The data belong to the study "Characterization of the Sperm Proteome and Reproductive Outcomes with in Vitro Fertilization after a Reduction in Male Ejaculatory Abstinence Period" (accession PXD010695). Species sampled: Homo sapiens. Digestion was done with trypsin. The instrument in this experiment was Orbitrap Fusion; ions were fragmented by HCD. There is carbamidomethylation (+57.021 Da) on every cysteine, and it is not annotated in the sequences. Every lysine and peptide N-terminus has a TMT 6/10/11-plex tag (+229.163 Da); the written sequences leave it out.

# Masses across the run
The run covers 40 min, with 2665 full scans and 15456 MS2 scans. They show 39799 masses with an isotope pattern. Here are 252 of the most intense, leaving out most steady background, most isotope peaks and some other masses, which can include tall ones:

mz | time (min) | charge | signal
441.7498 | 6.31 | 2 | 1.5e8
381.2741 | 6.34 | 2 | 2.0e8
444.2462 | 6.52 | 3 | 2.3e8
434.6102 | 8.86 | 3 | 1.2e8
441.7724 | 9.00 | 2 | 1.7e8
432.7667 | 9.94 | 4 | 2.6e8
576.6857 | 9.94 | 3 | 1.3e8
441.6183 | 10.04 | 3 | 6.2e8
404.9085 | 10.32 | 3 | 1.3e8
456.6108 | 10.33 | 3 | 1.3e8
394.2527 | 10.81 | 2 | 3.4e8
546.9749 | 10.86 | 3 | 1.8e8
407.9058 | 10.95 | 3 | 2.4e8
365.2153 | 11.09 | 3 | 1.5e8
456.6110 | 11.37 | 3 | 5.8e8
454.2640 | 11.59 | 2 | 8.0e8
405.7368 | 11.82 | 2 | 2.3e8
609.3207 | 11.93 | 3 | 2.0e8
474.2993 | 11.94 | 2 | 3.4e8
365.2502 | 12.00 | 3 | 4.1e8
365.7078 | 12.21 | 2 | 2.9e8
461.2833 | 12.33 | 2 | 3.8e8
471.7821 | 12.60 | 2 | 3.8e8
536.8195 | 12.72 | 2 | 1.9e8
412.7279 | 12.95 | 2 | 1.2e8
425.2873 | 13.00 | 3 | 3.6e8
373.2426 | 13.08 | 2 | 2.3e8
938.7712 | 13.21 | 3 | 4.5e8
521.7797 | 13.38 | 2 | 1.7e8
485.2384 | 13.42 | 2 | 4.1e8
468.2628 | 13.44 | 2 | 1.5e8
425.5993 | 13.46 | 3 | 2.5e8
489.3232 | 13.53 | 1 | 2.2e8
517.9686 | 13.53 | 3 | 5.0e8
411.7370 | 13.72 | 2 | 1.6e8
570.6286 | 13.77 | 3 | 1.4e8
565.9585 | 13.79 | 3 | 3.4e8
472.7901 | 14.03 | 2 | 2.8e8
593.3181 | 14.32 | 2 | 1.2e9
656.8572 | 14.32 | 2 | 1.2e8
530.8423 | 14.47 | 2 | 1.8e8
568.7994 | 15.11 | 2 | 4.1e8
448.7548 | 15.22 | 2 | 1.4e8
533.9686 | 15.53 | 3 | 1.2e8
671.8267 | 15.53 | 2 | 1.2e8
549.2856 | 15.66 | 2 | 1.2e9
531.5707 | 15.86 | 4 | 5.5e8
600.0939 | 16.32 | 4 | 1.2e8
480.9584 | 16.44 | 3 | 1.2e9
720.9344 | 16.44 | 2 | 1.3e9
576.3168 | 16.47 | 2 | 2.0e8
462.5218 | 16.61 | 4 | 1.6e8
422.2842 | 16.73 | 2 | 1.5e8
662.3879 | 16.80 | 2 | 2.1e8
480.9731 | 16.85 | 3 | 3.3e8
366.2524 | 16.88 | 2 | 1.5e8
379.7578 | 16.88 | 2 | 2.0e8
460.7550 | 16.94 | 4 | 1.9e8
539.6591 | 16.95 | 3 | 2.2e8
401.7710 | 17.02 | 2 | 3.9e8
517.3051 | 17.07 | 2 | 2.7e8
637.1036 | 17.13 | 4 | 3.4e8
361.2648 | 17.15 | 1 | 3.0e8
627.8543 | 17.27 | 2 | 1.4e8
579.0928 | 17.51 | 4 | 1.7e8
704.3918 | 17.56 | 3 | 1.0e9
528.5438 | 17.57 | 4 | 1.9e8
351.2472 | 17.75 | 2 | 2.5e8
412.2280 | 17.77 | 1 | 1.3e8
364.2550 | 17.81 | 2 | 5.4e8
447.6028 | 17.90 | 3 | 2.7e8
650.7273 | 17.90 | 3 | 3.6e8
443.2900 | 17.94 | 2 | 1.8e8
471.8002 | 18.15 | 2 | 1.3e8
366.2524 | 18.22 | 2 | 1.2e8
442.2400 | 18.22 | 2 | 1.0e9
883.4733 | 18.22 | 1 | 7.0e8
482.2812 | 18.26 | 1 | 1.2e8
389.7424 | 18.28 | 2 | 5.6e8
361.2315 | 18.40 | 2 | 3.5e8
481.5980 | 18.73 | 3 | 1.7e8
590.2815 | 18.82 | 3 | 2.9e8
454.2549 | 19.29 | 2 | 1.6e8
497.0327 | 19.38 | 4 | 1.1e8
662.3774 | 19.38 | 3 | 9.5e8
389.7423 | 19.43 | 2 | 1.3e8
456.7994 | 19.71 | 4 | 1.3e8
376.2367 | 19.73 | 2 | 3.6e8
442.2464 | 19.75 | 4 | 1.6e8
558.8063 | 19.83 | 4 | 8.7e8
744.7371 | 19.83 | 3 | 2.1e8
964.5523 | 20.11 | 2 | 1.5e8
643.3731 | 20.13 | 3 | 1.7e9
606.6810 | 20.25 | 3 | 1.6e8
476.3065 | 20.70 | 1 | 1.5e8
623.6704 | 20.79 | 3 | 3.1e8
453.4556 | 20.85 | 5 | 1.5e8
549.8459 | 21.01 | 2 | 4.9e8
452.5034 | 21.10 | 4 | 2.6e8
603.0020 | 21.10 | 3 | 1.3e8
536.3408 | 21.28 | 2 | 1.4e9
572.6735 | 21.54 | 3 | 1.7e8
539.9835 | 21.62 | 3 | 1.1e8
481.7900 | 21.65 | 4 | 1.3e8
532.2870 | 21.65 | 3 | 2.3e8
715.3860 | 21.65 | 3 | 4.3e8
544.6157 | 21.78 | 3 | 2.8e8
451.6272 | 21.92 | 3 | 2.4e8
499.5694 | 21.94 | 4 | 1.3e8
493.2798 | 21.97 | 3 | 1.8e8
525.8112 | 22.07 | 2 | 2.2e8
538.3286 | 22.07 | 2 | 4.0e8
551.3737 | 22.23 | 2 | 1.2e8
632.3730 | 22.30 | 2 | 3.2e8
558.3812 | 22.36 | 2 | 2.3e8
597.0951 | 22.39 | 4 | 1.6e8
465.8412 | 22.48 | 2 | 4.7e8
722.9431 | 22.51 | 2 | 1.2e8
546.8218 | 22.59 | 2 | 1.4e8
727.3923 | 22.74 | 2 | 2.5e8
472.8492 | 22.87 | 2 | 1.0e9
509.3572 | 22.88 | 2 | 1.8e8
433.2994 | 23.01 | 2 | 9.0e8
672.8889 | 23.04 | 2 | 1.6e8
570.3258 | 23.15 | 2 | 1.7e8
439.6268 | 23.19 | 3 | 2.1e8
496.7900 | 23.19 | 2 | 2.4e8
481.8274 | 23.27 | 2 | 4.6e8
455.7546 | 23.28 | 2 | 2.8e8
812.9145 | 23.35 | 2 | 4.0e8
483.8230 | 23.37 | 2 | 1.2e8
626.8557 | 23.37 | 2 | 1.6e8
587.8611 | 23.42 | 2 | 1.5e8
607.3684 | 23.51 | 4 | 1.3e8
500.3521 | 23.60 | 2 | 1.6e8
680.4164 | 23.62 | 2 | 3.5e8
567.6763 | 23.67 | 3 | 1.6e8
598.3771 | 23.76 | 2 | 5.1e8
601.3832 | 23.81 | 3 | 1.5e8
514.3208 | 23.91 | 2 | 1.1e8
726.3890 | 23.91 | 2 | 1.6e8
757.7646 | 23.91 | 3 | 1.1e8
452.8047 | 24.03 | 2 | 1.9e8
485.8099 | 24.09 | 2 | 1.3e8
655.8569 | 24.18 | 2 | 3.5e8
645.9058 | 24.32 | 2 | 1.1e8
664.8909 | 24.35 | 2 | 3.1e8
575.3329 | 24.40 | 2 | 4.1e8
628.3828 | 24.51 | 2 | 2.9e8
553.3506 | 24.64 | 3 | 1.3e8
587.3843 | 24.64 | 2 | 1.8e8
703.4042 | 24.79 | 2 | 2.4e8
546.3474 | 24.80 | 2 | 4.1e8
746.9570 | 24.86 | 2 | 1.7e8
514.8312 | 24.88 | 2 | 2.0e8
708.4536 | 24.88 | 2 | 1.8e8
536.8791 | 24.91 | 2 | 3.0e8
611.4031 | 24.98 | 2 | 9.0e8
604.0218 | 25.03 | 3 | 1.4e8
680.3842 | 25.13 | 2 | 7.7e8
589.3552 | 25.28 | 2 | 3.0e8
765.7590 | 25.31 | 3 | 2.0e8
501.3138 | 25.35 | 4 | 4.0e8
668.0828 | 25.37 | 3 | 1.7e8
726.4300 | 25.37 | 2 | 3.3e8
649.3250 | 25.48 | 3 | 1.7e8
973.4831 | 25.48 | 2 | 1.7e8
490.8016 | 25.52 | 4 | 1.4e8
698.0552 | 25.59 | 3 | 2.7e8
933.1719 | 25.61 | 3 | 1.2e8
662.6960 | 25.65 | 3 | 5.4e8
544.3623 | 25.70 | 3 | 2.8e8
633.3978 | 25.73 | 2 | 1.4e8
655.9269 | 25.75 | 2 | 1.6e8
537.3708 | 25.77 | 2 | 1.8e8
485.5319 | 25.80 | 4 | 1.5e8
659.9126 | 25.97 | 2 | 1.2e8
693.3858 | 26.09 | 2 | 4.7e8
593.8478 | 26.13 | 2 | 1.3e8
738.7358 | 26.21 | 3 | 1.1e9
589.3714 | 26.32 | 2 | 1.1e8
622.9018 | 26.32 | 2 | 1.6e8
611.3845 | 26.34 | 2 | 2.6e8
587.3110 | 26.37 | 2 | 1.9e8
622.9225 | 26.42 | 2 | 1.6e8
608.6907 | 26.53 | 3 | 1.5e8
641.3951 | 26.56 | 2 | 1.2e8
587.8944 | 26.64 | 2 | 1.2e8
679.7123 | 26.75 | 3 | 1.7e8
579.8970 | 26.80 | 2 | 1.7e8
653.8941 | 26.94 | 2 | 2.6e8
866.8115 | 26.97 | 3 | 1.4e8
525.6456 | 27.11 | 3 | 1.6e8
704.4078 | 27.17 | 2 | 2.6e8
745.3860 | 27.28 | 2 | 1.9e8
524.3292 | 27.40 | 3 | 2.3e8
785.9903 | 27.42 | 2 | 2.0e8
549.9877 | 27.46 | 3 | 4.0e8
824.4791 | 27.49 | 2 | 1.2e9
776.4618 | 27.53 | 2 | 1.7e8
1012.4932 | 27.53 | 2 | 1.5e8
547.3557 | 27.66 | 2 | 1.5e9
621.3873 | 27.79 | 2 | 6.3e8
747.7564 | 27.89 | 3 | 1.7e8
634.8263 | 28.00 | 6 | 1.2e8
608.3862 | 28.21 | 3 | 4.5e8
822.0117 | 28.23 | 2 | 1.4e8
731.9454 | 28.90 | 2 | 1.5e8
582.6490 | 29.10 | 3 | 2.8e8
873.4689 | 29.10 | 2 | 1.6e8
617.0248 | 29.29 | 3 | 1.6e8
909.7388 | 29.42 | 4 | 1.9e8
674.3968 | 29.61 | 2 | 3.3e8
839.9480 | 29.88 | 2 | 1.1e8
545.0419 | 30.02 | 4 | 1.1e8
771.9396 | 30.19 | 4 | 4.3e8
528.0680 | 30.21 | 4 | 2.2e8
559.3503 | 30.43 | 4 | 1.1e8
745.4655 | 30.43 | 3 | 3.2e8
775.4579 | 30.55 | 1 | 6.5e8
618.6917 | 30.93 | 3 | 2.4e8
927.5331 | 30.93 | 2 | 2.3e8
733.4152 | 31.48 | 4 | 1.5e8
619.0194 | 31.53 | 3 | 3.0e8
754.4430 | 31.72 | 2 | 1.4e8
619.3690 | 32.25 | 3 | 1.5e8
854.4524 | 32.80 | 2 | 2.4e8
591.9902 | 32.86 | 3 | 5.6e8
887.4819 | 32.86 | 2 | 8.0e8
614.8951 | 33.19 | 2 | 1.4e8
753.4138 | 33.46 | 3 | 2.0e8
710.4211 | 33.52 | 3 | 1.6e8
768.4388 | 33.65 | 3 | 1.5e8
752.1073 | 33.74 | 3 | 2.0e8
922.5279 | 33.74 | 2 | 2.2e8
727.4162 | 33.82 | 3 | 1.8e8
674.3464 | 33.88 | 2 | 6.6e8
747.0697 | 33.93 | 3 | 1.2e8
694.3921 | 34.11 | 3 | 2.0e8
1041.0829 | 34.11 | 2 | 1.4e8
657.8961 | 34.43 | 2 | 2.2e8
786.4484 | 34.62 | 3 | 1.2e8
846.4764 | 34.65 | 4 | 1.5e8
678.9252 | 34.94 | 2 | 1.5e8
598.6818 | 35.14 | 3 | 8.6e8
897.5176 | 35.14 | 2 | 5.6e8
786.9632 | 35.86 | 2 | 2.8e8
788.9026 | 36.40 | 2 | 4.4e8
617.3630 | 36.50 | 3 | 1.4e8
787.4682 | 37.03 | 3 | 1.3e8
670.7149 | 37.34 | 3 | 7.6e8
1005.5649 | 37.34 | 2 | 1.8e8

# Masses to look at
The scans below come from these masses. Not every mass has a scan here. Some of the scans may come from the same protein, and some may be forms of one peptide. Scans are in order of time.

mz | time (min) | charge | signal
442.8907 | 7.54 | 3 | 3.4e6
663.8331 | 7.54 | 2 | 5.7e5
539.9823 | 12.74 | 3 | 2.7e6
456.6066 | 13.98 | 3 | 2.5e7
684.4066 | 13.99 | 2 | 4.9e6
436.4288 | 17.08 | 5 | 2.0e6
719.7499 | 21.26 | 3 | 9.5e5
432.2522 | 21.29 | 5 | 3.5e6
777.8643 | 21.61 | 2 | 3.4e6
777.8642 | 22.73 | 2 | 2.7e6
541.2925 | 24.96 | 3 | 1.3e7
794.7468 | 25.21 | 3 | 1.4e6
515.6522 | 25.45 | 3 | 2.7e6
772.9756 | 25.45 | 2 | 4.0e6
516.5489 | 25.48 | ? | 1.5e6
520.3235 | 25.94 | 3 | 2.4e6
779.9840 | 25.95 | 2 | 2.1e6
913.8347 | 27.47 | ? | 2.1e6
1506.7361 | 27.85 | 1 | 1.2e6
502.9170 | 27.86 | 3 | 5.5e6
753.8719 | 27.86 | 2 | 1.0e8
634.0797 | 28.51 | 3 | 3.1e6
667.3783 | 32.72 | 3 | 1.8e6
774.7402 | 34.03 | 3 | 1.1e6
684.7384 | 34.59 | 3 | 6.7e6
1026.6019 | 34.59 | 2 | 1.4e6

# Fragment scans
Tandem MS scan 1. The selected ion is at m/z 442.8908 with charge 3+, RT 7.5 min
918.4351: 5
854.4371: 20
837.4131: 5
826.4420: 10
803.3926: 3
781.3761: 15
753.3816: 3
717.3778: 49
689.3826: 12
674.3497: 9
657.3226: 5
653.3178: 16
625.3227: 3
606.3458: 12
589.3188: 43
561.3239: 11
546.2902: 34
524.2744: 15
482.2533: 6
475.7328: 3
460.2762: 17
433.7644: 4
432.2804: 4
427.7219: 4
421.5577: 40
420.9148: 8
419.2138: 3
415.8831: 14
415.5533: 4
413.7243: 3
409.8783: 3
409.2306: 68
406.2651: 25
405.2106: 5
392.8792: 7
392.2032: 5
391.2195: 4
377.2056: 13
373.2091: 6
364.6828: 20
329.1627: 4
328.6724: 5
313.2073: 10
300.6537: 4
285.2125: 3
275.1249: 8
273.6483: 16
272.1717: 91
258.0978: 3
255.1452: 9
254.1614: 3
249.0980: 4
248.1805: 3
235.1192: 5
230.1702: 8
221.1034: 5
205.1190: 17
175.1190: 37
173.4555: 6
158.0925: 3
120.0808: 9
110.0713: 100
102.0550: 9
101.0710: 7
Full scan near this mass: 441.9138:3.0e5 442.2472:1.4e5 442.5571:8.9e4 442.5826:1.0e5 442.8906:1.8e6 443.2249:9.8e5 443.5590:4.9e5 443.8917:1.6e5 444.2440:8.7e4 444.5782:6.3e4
Match: M(ox)FEQHHPR 99%
Protein: Testis-expressed protein 53 (TEX53, A0A1B0GU33)
Explained peaks:
110.07 → imm(H)
272.17 → y2
409.23 → y3
717.38 → b4-CH4SO
589.32 → b3-CH4SO
421.56 → precursor-CH4SO 3+
175.12 → y1
546.29 → y4
854.44 → b5-CH4SO
205.12 → y3 2+
460.28 → b2-CH4SO
273.65 → y4 2+
653.32 → b3
524.27 → b2
781.38 → b4
377.21 → b1
674.35 → y5
255.15 → y2-NH3
102.06 → imm(E)
120.08 → imm(F)
230.17 → whole tag
275.12 → int. HH
101.07 → imm(Q)
657.32 → y5-NH3
918.44 → b5
235.12 → int. HP
392.20 → y3-NH3
391.22 → y3-H2O
329.16 → y5-NH3 2+
753.38 → a4
475.73 → y7 2+
254.16 → y2-H2O
803.39 → y6
625.32 → a3
158.09 → y1-NH3

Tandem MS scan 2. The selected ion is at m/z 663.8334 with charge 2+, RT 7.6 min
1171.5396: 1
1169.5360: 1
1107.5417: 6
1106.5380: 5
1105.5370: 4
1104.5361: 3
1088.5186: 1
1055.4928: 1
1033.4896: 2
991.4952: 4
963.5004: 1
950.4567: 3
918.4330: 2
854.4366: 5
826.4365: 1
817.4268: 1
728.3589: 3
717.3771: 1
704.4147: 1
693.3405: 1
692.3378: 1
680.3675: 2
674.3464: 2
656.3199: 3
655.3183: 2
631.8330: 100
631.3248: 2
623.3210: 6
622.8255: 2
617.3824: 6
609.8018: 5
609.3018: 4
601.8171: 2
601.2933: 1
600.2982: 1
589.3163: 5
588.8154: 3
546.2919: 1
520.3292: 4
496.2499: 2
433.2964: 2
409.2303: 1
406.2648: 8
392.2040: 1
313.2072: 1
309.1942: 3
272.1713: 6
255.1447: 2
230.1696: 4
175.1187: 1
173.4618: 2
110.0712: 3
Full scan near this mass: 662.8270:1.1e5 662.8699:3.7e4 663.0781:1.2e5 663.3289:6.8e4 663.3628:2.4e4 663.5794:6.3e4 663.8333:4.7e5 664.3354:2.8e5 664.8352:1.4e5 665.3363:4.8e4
Same neutral mass as scan 1, in a different charge state and at about the same time. Shared peaks include scan 1's b5, y1, y2, y3, y4 and y5.
Match: M(ox)FEQHHPR 90%
Protein: Testis-expressed protein 53 (TEX53, A0A1B0GU33)
Explained peaks:
631.83 → precursor-CH4SO 2+
272.17 → y2
589.32 → b3-CH4SO
854.44 → b5-CH4SO
230.17 → whole tag
991.50 → b6-CH4SO
110.07 → imm(H)
950.46 → y7
255.14 → y2-NH3
674.35 → y5
918.43 → b5
655.32 → precursor-NH3 2+
717.38 → b4-CH4SO
409.23 → y3
175.12 → y1
546.29 → y4
392.20 → y3-NH3
1055.49 → b6
Further peaks fit a co-eluting peptide: GGQAHHGTQNPSQDQGNSPSGK (4+), giving y2 433.30, y3 520.33, y4 617.38, b5 680.37, y5 704.41, b6 817.43

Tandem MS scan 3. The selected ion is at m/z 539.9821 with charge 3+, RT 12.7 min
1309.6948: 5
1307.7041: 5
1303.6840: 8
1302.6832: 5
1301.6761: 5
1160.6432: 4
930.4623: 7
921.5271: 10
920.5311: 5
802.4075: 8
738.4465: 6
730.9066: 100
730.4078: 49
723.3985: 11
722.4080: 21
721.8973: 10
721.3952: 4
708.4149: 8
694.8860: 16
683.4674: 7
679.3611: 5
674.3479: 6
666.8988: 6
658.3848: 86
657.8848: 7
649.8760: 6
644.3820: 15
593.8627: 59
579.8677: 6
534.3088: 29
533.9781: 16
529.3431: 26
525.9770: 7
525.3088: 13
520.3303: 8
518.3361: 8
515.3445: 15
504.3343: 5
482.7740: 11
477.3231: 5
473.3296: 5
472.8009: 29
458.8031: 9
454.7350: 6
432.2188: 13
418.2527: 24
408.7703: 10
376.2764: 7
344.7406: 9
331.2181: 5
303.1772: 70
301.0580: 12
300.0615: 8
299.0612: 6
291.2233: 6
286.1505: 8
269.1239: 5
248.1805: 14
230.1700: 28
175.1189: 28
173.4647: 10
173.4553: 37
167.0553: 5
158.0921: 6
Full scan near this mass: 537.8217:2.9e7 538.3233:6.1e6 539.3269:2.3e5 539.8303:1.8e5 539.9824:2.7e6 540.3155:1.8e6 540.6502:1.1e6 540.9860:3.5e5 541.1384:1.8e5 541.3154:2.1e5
Match: TKQQIEEQR 99%
Protein: Flotillin-1 (FLOT1, O75955)
Explained peaks:
658.38 → b7 2+
303.18 → y2
593.86 → b6 2+
534.31 → precursor-NH3 3+
472.80 → b4 2+
230.17 → whole tag
175.12 → y1
529.34 → b5 2+
722.41 → b8 2+
533.98 → precursor-H2O 3+
432.22 → y3
408.77 → b3 2+
344.74 → b2 2+
802.41 → y6
520.33 → b5-H2O 2+
286.15 → y2-NH3
930.46 → y7
674.35 → y5
158.09 → y1-NH3
649.88 → b7-NH3 2+
331.22 → b1

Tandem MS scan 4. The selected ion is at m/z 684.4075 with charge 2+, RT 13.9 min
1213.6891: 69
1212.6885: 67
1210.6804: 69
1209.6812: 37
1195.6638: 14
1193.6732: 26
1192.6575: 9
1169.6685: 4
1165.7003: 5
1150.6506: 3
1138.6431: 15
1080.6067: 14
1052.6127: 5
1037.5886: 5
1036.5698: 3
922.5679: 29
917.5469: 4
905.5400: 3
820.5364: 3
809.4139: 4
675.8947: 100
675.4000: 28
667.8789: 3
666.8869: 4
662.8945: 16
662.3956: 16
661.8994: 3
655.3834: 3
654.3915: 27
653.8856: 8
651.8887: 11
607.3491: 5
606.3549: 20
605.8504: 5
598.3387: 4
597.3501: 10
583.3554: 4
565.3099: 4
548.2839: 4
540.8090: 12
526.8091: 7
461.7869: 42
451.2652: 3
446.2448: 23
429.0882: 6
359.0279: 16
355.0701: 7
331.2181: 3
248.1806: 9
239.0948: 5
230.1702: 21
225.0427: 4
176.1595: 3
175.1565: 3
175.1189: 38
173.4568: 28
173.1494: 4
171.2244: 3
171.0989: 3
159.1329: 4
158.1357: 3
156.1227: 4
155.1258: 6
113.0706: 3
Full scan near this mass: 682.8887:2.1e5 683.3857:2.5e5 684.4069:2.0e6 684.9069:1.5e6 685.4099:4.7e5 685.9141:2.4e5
Match: TDKNYIR 99%
Protein: BAG family molecular chaperone regulator 5 (BAG5, Q9UL15)
Explained peaks:
675.89 → precursor-NH3 2+
461.79 → y5 2+
175.12 → y1
922.57 → y5
675.40 → precursor-H2O 2+
446.24 → b2
230.17 → whole tag
1080.61 → b5
540.81 → b5 2+
597.35 → b6 2+
1052.61 → a5
1037.59 → y6
548.28 → y4-NH3
917.55 → b4
565.31 → y4
451.27 → y3
331.22 → b1
905.54 → y5-NH3

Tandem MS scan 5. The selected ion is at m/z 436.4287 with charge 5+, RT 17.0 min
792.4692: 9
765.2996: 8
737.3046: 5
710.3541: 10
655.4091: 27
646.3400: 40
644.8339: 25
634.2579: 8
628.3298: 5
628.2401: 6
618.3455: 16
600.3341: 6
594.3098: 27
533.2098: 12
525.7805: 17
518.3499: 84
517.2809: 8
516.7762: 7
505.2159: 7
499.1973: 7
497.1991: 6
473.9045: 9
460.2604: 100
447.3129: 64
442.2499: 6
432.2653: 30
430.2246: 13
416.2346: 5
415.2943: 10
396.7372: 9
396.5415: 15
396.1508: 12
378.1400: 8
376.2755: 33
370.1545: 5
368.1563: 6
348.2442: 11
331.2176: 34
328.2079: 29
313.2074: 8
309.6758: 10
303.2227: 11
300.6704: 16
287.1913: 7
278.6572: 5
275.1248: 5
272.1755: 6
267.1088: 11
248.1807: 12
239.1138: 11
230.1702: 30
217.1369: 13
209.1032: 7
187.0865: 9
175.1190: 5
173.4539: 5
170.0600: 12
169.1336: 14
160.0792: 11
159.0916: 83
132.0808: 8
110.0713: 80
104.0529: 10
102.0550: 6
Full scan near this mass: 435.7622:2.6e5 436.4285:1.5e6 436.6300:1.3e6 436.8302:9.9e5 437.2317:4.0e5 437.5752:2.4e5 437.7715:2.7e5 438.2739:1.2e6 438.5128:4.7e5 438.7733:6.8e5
Match: TEWIMTHEEHHAAK 99%
Protein: Isoform 3 of ATP-dependent 6-phosphofructokinase, muscle type (PFKM, P08237-3)
Explained peaks:
460.26 → b2
518.35 → y3
159.09 → imm(W)
110.07 → imm(H)
447.31 → y2
646.34 → b3
331.22 → b1
376.28 → y1
230.17 → whole tag
432.27 → a2
328.21 → y4 2+
655.41 → y4
594.31 → y8 2+
644.83 → y9 2+
525.78 → y7 2+
618.35 → a3
396.54 → y8 3+
430.22 → y9 3+
396.15 → int. HEE
533.21 → int. HEEH
303.22 → a1
239.11 → int. TH
267.11 → int. HE
104.05 → imm(M)
710.35 → y10 2+
473.90 → y10 3+
396.74 → y5 2+
792.47 → y5
517.28 → y7-H2O 2+ isotope
378.14 → int. HEE-H2O
209.10 → int. HA
516.78 → y7-H2O 2+
499.20 → int. MTHE
102.06 → imm(E)
368.16 → int. THE
497.20 → int. THEE
442.25 → b2-H2O
370.15 → int. MTH
275.12 → int. HH
628.33 → b3-H2O

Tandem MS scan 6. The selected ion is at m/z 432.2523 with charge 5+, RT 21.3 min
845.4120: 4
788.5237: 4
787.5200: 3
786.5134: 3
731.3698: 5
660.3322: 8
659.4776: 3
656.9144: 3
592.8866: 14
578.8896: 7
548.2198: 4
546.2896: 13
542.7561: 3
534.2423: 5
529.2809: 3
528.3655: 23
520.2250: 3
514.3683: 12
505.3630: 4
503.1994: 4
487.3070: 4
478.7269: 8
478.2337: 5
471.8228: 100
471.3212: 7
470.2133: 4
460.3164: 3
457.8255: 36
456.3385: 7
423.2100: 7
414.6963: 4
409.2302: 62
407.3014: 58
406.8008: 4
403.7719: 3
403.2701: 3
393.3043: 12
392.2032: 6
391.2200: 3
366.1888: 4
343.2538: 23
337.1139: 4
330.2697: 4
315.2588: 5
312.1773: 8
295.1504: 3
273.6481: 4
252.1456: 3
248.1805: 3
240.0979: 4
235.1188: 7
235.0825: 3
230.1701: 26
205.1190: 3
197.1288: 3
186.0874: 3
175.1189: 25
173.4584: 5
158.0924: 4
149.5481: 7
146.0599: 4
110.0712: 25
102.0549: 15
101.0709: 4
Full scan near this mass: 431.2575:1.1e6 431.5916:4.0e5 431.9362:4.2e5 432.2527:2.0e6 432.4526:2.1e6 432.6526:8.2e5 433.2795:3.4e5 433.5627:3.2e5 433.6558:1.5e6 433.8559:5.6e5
Match: LLKELEQNANHPHR 99%
Protein: BAG family molecular chaperone regulator 5 (BAG5, Q9UL15)
Explained peaks:
471.82 → b4 2+
409.23 → y3
407.30 → b3 2+
230.17 → whole tag
175.12 → y1
110.07 → imm(H)
528.37 → b5 2+
343.25 → b1
102.05 → imm(E)
592.89 → b6 2+
546.29 → y4
660.33 → y5
478.73 → y8-NH3 2+
312.18 → y2
423.21 → y7 2+
456.34 → b2
235.12 → int. HP
392.20 → y3-NH3
731.37 → y6
315.26 → a1
158.09 → y1-NH3
273.65 → y4 2+
101.07 → imm(Q)
487.31 → int. KE
845.41 → y7
366.19 → y6 2+
414.70 → y7-NH3 2+
295.15 → y2-NH3
542.76 → y9-H2O 2+
186.09 → int. NA
205.12 → y3 2+
391.22 → y3-H2O
656.91 → b7 2+

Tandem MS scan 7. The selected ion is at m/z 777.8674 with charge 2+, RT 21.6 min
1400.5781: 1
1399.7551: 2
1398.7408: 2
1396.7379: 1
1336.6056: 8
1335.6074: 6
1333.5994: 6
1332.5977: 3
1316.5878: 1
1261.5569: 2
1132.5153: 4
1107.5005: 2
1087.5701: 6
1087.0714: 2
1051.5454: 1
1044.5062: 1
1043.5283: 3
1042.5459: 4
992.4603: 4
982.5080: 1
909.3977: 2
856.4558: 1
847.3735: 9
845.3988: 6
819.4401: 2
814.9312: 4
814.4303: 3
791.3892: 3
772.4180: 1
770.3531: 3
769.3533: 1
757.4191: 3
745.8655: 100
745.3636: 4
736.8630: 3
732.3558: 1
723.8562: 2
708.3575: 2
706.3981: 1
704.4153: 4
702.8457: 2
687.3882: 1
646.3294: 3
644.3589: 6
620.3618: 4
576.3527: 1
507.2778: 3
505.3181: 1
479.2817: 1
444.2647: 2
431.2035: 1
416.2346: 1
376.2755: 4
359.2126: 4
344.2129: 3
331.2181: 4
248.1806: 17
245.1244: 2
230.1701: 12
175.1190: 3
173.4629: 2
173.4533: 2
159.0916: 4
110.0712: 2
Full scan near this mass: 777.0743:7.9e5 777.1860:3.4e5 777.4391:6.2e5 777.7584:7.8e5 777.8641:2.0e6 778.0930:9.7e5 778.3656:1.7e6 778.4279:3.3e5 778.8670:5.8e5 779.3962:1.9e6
Match: EGM(ox)GAW(diox)PTWSR 40%
Protein: Lysozyme-like protein 4 (LYZL4, Q96KX0), if the peptide is right
Explained peaks:
745.87 → precursor-CH4SO 2+
230.17 → whole tag
847.37 → y6-NH3
845.40 → b6-CH4SO
331.22 → a1
359.21 → b1
1132.52 → y10-CH4SO
992.46 → y8
159.09 → imm(W)
175.12 → y1
646.33 → y5
909.40 → b6
1107.50 → b8
245.12 → y2-NH3
769.35 → precursor-NH3 2+
431.20 → y3-NH3
416.23 → b2

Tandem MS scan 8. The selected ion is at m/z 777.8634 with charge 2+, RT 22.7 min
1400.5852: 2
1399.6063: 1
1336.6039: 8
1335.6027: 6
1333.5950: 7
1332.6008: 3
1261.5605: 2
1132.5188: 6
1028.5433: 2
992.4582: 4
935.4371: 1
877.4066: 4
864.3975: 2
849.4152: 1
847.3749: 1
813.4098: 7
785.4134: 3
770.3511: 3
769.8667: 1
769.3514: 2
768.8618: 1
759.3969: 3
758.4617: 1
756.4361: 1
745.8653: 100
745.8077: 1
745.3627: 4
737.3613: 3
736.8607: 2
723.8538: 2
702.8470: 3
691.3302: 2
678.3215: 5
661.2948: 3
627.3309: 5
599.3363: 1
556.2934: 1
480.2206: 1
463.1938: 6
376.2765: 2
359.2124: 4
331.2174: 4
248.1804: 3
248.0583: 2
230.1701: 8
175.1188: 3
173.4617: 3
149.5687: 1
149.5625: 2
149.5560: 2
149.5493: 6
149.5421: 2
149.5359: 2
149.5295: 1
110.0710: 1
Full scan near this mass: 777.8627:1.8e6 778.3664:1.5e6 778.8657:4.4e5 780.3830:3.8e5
Match: EGM(ox)GAWPTW(diox)SR 90%
Protein: Lysozyme-like protein 4 (LYZL4, Q96KX0)
Explained peaks:
745.87 → precursor-CH4SO 2+
230.17 → whole tag
813.41 → b6-CH4SO
463.19 → y3-NH3
1132.52 → y10-CH4SO
627.33 → b5-CH4SO
678.32 → y5
992.46 → y8
877.41 → b6
331.22 → a1
359.21 → b1
661.29 → y5-NH3
175.12 → y1
864.40 → y6
691.33 → b5
769.35 → precursor-NH3 2+
935.44 → y7
849.42 → a6
480.22 → y3
847.37 → y6-NH3
768.86 → precursor-H2O 2+
556.29 → b4-CH4SO

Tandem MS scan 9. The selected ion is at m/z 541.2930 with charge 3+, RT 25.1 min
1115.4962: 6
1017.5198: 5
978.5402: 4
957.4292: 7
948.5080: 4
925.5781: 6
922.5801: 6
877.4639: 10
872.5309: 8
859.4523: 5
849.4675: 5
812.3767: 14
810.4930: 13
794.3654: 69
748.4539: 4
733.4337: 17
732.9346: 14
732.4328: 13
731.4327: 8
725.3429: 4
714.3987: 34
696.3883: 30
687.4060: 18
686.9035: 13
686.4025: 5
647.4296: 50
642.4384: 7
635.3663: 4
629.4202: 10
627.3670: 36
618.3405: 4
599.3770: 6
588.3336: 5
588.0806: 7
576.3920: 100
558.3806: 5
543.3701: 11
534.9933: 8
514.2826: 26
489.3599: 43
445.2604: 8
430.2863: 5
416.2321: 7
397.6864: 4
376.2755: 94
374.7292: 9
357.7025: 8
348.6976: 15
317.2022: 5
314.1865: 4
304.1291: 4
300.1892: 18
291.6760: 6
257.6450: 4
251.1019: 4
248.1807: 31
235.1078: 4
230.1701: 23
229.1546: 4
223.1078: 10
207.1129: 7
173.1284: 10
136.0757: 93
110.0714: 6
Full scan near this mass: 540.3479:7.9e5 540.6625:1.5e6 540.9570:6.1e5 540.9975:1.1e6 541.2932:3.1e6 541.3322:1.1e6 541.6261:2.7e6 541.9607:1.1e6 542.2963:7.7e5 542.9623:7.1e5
Match: no reliable match

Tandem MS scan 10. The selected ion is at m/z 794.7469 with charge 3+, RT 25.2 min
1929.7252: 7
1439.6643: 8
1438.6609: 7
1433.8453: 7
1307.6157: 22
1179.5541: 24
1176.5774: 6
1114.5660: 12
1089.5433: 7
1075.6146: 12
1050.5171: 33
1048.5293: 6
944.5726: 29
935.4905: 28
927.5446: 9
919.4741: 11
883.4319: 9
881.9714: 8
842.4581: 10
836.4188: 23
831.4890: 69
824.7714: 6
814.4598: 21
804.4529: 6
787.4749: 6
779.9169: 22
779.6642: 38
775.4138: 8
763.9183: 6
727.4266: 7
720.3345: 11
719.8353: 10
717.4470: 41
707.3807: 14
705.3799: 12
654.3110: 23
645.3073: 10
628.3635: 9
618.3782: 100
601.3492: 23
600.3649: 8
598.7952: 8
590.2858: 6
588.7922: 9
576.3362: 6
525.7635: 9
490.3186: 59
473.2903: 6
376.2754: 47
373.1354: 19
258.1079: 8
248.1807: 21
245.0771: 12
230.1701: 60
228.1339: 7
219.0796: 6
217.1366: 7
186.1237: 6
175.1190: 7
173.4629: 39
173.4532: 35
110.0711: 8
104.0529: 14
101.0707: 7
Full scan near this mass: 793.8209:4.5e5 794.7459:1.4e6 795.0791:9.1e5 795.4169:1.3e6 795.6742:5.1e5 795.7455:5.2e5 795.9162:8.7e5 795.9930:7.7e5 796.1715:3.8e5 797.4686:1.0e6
Match: unidentified

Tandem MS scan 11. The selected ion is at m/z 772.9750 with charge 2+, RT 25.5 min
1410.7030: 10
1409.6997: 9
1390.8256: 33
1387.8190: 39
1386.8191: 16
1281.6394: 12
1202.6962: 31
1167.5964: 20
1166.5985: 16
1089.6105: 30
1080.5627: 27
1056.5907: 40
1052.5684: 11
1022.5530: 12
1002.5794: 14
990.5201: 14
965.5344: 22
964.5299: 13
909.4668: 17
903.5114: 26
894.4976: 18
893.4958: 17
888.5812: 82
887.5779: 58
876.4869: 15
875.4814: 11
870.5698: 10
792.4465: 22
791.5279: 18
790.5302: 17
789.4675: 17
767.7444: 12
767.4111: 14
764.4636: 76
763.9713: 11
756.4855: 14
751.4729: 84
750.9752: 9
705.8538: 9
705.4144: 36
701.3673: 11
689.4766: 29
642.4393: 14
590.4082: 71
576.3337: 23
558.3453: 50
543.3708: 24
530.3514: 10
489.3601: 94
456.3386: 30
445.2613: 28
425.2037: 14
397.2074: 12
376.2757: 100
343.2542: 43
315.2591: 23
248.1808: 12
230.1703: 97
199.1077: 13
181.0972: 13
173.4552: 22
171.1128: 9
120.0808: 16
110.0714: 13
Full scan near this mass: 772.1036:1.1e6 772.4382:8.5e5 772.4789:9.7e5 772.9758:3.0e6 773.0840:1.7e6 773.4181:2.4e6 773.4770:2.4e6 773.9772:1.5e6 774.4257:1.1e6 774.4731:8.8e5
Match: ILSVNGQDLK 99%
Protein: Synaptojanin-2-binding protein (SYNJ2BP, P57105)
Explained peaks:
376.28 → y1
230.17 → whole tag
489.36 → y2
764.46 → precursor-NH3 2+
343.25 → b1
1056.59 → b8
1202.70 → y9
1089.61 → y8
456.34 → b2
903.51 → y6
543.37 → b3
315.26 → a1
789.47 → y5
1002.58 → y7
642.44 → b4
756.49 → b5
763.97 → precursor-H2O 2+

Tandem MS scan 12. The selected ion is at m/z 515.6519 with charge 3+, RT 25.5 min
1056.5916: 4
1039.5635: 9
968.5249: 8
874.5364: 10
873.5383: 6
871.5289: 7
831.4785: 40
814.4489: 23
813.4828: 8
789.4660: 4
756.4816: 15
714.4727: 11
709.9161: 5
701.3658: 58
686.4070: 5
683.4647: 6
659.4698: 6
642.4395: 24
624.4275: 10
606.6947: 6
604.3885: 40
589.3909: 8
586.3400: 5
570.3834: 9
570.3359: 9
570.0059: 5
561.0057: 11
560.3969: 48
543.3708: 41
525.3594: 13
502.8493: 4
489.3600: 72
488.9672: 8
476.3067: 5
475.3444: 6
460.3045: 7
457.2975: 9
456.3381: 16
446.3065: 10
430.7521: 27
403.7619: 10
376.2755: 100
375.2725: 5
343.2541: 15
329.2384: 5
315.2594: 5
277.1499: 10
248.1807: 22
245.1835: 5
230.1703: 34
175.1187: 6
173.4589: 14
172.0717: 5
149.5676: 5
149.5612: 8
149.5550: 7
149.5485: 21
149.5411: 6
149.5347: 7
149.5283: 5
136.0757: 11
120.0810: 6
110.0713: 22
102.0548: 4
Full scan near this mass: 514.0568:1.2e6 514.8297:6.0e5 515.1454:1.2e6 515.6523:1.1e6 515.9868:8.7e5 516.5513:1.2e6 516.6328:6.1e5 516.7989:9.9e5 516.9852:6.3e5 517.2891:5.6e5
Same neutral mass as scan 11, at another charge and at about the same time. The peaks in common include scan 11's b2, b3, b4, b5, b8, y1, y2 and y5.
Match: ILSVNGQDLK 99%
Protein: Synaptojanin-2-binding protein (SYNJ2BP, P57105)
Explained peaks:
376.28 → y1
489.36 → y2
543.37 → b3
604.39 → y3
230.17 → whole tag
642.44 → b4
456.34 → b2
343.25 → b1
756.48 → b5
525.36 → b3-H2O
624.43 → b4-H2O
1039.56 → b8-NH3
245.18 → y2 2+
315.26 → a1
1056.59 → b8
789.47 → y5

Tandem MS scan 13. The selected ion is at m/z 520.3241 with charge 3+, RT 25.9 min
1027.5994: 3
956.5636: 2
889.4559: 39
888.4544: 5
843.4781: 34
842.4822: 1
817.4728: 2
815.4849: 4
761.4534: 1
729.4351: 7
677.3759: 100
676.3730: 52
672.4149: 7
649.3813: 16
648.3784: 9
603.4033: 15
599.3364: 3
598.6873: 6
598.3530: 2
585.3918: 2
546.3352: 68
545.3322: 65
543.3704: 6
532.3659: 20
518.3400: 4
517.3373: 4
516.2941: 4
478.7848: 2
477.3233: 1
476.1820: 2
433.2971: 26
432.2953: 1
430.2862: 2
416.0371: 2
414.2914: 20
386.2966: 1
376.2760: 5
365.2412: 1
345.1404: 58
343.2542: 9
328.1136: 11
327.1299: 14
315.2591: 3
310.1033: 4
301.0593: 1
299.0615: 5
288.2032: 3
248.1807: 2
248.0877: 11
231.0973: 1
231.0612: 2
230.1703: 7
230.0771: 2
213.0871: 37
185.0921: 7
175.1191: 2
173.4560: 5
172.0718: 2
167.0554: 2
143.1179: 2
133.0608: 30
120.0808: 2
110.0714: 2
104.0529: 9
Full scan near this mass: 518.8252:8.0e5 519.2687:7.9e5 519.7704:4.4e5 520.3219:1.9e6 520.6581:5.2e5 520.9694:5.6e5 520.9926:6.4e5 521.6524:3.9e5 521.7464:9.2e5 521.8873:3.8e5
Match: LSIEGNIAVGK 99%
Protein: Deoxyguanosine kinase, mitochondrial (DGUOK, Q16854)
Explained peaks:
843.48 → b6
433.30 → y2
532.37 → y3
603.40 → y4
343.25 → b1
672.41 → b4
729.44 → b5
230.17 → whole tag
543.37 → b3
376.28 → y1
815.48 → a6
1027.60 → b8
315.26 → a1
956.56 → b7
430.29 → b2
585.39 → y4-H2O

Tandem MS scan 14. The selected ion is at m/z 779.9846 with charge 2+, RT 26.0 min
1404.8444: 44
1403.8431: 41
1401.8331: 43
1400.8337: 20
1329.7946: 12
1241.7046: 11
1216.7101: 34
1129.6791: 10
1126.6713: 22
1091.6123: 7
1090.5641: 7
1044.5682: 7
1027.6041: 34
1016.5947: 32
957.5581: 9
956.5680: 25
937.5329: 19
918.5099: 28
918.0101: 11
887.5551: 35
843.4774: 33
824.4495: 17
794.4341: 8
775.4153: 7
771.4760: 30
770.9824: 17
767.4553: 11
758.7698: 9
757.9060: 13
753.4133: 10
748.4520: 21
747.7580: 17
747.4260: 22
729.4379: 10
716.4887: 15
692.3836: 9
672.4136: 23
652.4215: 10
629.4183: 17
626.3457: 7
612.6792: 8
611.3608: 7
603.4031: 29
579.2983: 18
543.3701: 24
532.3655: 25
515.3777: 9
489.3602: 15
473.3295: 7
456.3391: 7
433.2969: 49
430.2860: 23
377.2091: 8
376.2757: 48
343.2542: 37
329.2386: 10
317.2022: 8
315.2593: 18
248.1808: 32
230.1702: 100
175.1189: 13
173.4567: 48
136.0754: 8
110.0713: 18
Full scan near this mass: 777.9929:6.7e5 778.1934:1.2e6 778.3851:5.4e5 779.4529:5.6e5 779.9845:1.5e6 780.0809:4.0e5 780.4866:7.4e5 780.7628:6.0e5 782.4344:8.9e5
Same neutral mass as scan 13, at another charge and at about the same time. Shared peaks include scan 13's b5, b6, b7, b8, y1, y2, y3 and y4.
Match: LSIEGNIAVGK 99%
Protein: Deoxyguanosine kinase, mitochondrial (DGUOK, Q16854)
Explained peaks:
230.17 → whole tag
433.30 → y2
376.28 → y1
343.25 → b1
887.56 → y7
1216.71 → y10
1027.60 → b8
843.48 → b6
1016.59 → y8
771.48 → precursor-NH3 2+
603.40 → y4
532.37 → y3
956.57 → b7
543.37 → b3
430.29 → b2
672.41 → b4
1126.67 → b9
315.26 → a1
770.98 → precursor-H2O 2+
716.49 → y5
1129.68 → y9
729.44 → b5
515.38 → a3

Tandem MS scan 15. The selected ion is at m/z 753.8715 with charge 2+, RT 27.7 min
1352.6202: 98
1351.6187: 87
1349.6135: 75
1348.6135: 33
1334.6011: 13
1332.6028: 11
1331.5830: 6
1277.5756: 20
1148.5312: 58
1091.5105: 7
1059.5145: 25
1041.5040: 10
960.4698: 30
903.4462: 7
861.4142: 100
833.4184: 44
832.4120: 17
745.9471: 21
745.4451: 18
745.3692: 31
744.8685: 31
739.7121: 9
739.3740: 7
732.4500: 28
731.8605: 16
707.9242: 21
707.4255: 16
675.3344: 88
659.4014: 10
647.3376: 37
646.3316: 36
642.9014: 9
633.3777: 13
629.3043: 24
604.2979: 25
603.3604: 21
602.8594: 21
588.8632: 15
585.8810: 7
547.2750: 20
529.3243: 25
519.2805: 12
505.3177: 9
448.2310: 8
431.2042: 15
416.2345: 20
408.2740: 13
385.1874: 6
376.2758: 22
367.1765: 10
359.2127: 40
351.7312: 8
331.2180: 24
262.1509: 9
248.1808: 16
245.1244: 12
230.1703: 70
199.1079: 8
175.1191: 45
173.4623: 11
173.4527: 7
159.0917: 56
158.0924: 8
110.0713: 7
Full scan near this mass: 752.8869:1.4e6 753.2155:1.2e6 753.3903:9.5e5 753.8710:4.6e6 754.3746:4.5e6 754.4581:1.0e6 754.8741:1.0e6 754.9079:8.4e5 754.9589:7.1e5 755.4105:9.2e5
Match: EGMGAWPTWSR 99%
Protein: Lysozyme-like protein 4 (LYZL4, Q96KX0)
Explained peaks:
861.41 → b6
675.33 → b5
230.17 → whole tag
1148.53 → y10
159.09 → imm(W)
175.12 → y1
833.42 → a6
359.21 → b1
647.34 → a5
646.33 → y5
745.37 → precursor-H2O 2+ isotope
744.87 → precursor-H2O 2+
960.47 → y8
604.30 → b4
1059.51 → b8
331.22 → a1
629.30 → y5-NH3
547.28 → b3
416.23 → b2
832.41 → y6
431.20 → y3-NH3
245.12 → y2-NH3
519.28 → a3
1041.50 → b8-H2O
367.18 → int. WPT-H2O
262.15 → y2
448.23 → y3
199.11 → int. PT
158.09 → y1-NH3
903.45 → y7
1091.51 → y9
385.19 → int. WPT

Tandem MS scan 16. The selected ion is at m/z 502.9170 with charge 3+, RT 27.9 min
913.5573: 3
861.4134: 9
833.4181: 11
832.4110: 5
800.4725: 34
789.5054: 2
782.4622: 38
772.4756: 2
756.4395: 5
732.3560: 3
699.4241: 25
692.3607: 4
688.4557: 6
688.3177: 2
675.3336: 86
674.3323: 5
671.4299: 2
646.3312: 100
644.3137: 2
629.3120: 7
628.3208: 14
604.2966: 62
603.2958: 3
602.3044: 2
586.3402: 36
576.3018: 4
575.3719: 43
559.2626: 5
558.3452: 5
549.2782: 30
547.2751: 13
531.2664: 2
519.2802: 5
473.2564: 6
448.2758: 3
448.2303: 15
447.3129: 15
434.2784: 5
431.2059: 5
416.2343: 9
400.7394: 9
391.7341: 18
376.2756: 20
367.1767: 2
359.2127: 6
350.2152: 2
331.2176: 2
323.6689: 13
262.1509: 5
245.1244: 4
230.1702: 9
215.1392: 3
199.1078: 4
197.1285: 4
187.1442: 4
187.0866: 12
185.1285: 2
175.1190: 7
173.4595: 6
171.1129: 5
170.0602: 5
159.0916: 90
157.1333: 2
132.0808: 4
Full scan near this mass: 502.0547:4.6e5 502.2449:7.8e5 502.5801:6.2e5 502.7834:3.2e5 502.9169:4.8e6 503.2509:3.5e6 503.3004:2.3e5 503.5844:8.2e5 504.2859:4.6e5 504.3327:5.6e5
The same neutral mass as scan 15, in a different charge state and at about the same time. Recurring here: scan 15's b4, b5, b6, y1, y2, y3, y5 and y6.
Match: EGMGAWPTWSR 99%
Protein: Lysozyme-like protein 4 (LYZL4, Q96KX0)
Explained peaks:
646.33 → y5
159.09 → imm(W)
675.33 → b5
604.30 → b4
549.28 → y4
448.23 → y3
628.32 → y5-H2O
323.67 → y5 2+
547.28 → b3
833.42 → a6
416.23 → b2
861.41 → b6
230.17 → whole tag
175.12 → y1
359.21 → b1
262.15 → y2
171.11 → int. PT-CO
832.41 → y6
431.21 → y3-NH3
519.28 → a3
245.12 → y2-NH3
199.11 → int. PT
576.30 → a4
531.27 → y4-H2O
331.22 → a1

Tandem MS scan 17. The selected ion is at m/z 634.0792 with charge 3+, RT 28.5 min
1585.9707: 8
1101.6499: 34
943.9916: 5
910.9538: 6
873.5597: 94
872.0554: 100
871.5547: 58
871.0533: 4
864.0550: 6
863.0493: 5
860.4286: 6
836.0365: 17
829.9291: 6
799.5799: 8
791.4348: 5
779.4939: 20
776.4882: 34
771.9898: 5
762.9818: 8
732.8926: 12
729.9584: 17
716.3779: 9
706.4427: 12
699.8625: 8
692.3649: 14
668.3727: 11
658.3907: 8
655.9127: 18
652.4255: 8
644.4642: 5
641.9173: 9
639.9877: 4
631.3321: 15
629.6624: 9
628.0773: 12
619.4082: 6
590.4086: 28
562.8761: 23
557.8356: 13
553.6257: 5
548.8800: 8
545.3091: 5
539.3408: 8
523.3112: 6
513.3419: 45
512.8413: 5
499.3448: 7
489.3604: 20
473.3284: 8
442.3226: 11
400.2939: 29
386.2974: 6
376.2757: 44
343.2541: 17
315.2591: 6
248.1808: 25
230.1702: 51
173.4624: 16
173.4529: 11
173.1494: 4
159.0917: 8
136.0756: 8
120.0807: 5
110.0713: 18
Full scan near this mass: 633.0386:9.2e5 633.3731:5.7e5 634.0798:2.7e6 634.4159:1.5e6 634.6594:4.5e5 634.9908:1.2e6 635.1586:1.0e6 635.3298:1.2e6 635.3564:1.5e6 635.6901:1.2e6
Match: LVKPEVWTLK 99%
Protein: Proteasome activator complex subunit 2 (PSME2, Q9UL46)
Explained peaks:
230.17 → whole tag
513.34 → b5 2+
376.28 → y1
1101.65 → y7
776.49 → y4
400.29 → b3 2+
590.41 → y3
562.88 → b6 2+
489.36 → y2
779.49 → y9 2+
655.91 → b7 2+
343.25 → b1
729.96 → y8 2+
706.44 → b8 2+
628.08 → precursor-H2O 3+
442.32 → b2
762.98 → b9 2+
799.58 → b3
159.09 → imm(W)
315.26 → a1

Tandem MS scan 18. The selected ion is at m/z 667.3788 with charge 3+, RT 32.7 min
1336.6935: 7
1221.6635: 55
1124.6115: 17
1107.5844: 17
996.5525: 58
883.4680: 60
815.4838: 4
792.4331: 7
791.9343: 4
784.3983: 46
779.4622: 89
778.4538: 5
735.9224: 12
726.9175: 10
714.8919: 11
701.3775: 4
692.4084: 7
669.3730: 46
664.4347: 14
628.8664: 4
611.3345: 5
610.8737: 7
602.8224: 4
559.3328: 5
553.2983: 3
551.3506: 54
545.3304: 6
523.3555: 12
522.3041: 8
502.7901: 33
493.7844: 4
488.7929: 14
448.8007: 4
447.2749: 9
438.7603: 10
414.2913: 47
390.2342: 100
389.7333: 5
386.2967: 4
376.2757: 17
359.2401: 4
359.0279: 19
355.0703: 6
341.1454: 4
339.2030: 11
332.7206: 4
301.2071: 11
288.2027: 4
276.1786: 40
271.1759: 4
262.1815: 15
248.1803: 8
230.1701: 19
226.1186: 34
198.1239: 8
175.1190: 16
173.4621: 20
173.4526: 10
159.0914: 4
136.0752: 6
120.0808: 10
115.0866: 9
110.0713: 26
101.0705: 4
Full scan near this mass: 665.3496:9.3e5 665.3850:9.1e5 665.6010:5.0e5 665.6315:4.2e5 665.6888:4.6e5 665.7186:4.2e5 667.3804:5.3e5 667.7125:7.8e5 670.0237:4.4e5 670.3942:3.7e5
Match: ALHLDPQLVDFYALR 99%
Protein: Tetratricopeptide repeat protein 16 (TTC16, Q8NEE8)
Explained peaks:
390.23 → b5 2+
779.46 → b5
883.47 → y7
996.55 → y8
1221.66 → y10
551.35 → b3
414.29 → b2
669.37 → y5
784.40 → y6
276.18 → b3 2+
226.12 → int. PQ
502.79 → b7 2+
110.07 → imm(H)
230.17 → whole tag
1124.61 → y9
1107.58 → y9-NH3
175.12 → y1
664.43 → b4
523.36 → a3
301.21 → b1
339.20 → int. PQL
120.08 → imm(F)
438.76 → b6 2+
198.12 → int. PQ-CO
522.30 → y4
1336.69 → y11
136.08 → imm(Y)
611.33 → y10 2+
559.33 → b8 2+
101.07 → imm(Q)
359.24 → y3
332.72 → b4 2+
386.30 → a2
493.78 → b7-H2O 2+
341.15 → int. DPQ
288.20 → y2
602.82 → y10-NH3 2+
271.18 → y2-NH3
553.30 → int. PQLVD

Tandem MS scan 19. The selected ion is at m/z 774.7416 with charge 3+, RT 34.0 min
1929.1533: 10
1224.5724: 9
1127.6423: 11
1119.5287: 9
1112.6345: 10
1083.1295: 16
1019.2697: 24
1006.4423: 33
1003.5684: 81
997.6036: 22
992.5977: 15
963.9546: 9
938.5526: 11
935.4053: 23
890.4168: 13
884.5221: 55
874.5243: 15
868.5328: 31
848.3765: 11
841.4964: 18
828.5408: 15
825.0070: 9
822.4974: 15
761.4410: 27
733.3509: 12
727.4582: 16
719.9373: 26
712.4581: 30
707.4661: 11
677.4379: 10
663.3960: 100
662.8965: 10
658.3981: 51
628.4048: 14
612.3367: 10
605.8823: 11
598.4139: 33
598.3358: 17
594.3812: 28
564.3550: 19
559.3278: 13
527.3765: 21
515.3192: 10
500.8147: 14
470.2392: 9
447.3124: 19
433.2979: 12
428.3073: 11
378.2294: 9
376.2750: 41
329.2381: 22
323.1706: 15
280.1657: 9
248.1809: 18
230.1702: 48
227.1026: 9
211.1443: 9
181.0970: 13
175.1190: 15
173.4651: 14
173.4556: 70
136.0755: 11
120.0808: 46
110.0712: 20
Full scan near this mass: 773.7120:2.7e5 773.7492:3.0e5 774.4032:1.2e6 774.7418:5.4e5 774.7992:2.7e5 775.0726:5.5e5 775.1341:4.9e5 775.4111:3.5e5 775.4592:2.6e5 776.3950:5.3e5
Match: SEIVPLFTSLASDEQDSVR 99%
Protein: Serine/threonine-protein phosphatase 2A 65 kDa regulatory subunit A beta isoform (PPP2R1B, P30154)
Explained peaks:
658.40 → b4
230.17 → whole tag
120.08 → imm(F)
1006.44 → y9
868.53 → b6
935.41 → y8
997.60 → b7-H2O
175.12 → y1
559.33 → b3
733.35 → y6
848.38 → y7
1119.53 → y10

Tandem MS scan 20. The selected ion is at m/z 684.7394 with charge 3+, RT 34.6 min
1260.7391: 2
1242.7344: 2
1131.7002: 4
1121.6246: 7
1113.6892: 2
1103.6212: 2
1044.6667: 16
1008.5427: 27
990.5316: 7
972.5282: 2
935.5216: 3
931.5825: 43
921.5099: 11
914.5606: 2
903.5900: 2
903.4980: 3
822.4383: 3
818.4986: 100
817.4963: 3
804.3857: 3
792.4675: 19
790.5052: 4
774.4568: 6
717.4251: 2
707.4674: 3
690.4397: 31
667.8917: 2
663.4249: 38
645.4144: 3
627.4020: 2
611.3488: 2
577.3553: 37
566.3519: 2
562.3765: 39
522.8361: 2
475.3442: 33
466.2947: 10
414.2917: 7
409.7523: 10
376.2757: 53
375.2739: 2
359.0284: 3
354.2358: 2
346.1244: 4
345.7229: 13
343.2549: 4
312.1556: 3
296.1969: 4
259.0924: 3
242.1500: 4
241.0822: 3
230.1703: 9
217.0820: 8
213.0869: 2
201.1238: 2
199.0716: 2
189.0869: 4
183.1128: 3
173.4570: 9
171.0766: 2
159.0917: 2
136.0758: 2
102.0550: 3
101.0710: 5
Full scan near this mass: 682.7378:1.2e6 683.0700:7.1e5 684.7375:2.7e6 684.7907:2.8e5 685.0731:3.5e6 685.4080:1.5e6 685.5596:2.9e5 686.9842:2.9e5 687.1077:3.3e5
Match: LAYLQILSEETSVK 99%
Protein: Interferon-induced, double-stranded RNA-activated protein kinase (EIF2AK2, P19525)
Explained peaks:
818.50 → b5
376.28 → y1
931.58 → b6
562.38 → y3
663.42 → y4
577.36 → b3
475.34 → y2
690.44 → b4
1008.54 → y7
792.47 → y5
1044.67 → b7
921.51 → y6
230.17 → whole tag
217.08 → int. SE
990.53 → y7-H2O
414.29 → b2
1121.62 → y8
774.46 → y5-H2O
101.07 → imm(Q)
790.51 → a5
242.15 → int. LQ
343.25 → b1
346.12 → int. SEE
1131.70 → b8
189.09 → int. TS
259.09 → int. EE
903.50 → y6-H2O
102.06 → imm(E)
645.41 → y4-H2O
241.08 → int. EE-H2O
183.11 → int. LS-H2O
903.59 → a6
1103.62 → y8-H2O
1113.69 → b8-H2O
201.12 → int. LS
171.08 → int. TS-H2O
136.08 → imm(Y)
1260.74 → b9
199.07 → int. SE-H2O
914.56 → b6-NH3
1242.73 → b9-H2O

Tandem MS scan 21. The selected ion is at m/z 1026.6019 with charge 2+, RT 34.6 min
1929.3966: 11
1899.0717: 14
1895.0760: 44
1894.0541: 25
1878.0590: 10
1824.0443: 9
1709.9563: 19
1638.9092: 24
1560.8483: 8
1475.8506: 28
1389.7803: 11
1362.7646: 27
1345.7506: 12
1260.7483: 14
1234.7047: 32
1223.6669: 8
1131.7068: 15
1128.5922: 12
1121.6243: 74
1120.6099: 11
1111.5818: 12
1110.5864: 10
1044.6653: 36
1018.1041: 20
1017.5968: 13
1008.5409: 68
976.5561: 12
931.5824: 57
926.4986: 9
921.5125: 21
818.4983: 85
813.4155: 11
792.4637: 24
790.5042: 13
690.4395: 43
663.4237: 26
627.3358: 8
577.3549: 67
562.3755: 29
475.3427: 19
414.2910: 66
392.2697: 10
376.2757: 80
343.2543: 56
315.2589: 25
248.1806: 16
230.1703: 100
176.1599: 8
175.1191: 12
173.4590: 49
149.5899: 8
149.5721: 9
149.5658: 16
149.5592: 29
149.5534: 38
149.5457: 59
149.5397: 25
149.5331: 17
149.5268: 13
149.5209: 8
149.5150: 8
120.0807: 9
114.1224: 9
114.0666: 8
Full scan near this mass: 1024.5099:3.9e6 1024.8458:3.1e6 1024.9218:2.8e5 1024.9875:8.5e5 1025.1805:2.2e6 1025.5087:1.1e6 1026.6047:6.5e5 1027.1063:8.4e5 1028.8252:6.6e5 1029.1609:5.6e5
Same neutral mass as scan 20, at another charge and at about the same time. Recurring here: scan 20's y1, y2, y3, y4, y5, y6, y7 and y8.
Match: LAYLQILSEETSVK 99%
Protein: Interferon-induced, double-stranded RNA-activated protein kinase (EIF2AK2, P19525)
Explained peaks:
230.17 → whole tag
818.50 → b5
376.28 → y1
1121.62 → y8
1008.54 → y7
577.35 → b3
414.29 → b2
931.58 → b6
343.25 → b1
690.44 → b4
1044.67 → b7
1234.70 → y9
562.38 → y3
1475.85 → y11
1362.76 → y10
663.42 → y4
315.26 → a1
792.46 → y5
1638.91 → y12
921.51 → y6
1018.10 → precursor-H2O 2+ isotope
1709.96 → y13
475.34 → y2
1131.71 → b8
1260.75 → b9
1017.60 → precursor-H2O 2+
790.50 → a5
1345.75 → y10-NH3
1389.78 → b10
1560.85 → b12-NH3

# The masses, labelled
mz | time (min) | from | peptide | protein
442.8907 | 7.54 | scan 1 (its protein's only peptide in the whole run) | M(ox)FEQHHPR | TEX53 (rests on one peptide)
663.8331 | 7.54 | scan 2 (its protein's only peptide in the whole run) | M(ox)FEQHHPR | TEX53 (rests on one peptide)
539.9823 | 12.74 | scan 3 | TKQQIEEQR | FLOT1
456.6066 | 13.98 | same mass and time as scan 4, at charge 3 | TDKNYIR | BAG5
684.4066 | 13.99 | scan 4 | TDKNYIR | BAG5
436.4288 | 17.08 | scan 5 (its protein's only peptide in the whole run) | TEWIMTHEEHHAAK | PFKM (rests on one peptide)
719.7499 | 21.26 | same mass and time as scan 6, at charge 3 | LLKELEQNANHPHR | BAG5
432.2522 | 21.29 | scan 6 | LLKELEQNANHPHR | BAG5
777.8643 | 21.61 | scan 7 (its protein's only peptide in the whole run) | EGM(ox)GAW(diox)PTWSR (only a guess) | LYZL4, if the peptide is right (rests on one peptide)
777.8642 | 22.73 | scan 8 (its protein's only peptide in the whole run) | EGM(ox)GAWPTW(diox)SR | LYZL4 (rests on one peptide)
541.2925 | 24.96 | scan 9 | unknown | -
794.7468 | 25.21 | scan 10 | unknown | -
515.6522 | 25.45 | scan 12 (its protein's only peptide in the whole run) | ILSVNGQDLK | SYNJ2BP (rests on one peptide)
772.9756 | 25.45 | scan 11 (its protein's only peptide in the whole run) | ILSVNGQDLK | SYNJ2BP (rests on one peptide)
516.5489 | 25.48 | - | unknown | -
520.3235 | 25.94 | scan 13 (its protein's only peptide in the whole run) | LSIEGNIAVGK | DGUOK (rests on one peptide)
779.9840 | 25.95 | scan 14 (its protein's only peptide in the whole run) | LSIEGNIAVGK | DGUOK (rests on one peptide)
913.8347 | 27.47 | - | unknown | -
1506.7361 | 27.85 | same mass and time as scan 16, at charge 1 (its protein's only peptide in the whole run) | EGMGAWPTWSR | LYZL4 (rests on one peptide)
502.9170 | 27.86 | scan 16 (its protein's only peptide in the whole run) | EGMGAWPTWSR | LYZL4 (rests on one peptide)
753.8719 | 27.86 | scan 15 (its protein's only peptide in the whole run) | EGMGAWPTWSR | LYZL4 (rests on one peptide)
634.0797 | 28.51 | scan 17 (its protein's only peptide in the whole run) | LVKPEVWTLK | PSME2 (rests on one peptide)
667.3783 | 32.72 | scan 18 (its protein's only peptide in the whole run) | ALHLDPQLVDFYALR | TTC16 (rests on one peptide)
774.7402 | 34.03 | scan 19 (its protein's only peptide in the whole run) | SEIVPLFTSLASDEQDSVR | PPP2R1B (rests on one peptide)
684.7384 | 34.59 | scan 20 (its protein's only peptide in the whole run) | LAYLQILSEETSVK | EIF2AK2 (rests on one peptide)
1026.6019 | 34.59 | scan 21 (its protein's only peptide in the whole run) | LAYLQILSEETSVK | EIF2AK2 (rests on one peptide)

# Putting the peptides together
- Scans 4 and 6: 2 peptides of BAG family molecular chaperone regulator 5 (BAG5, Q9UL15). These scans cover residues 78-91 and 391-397 of its 447 residues.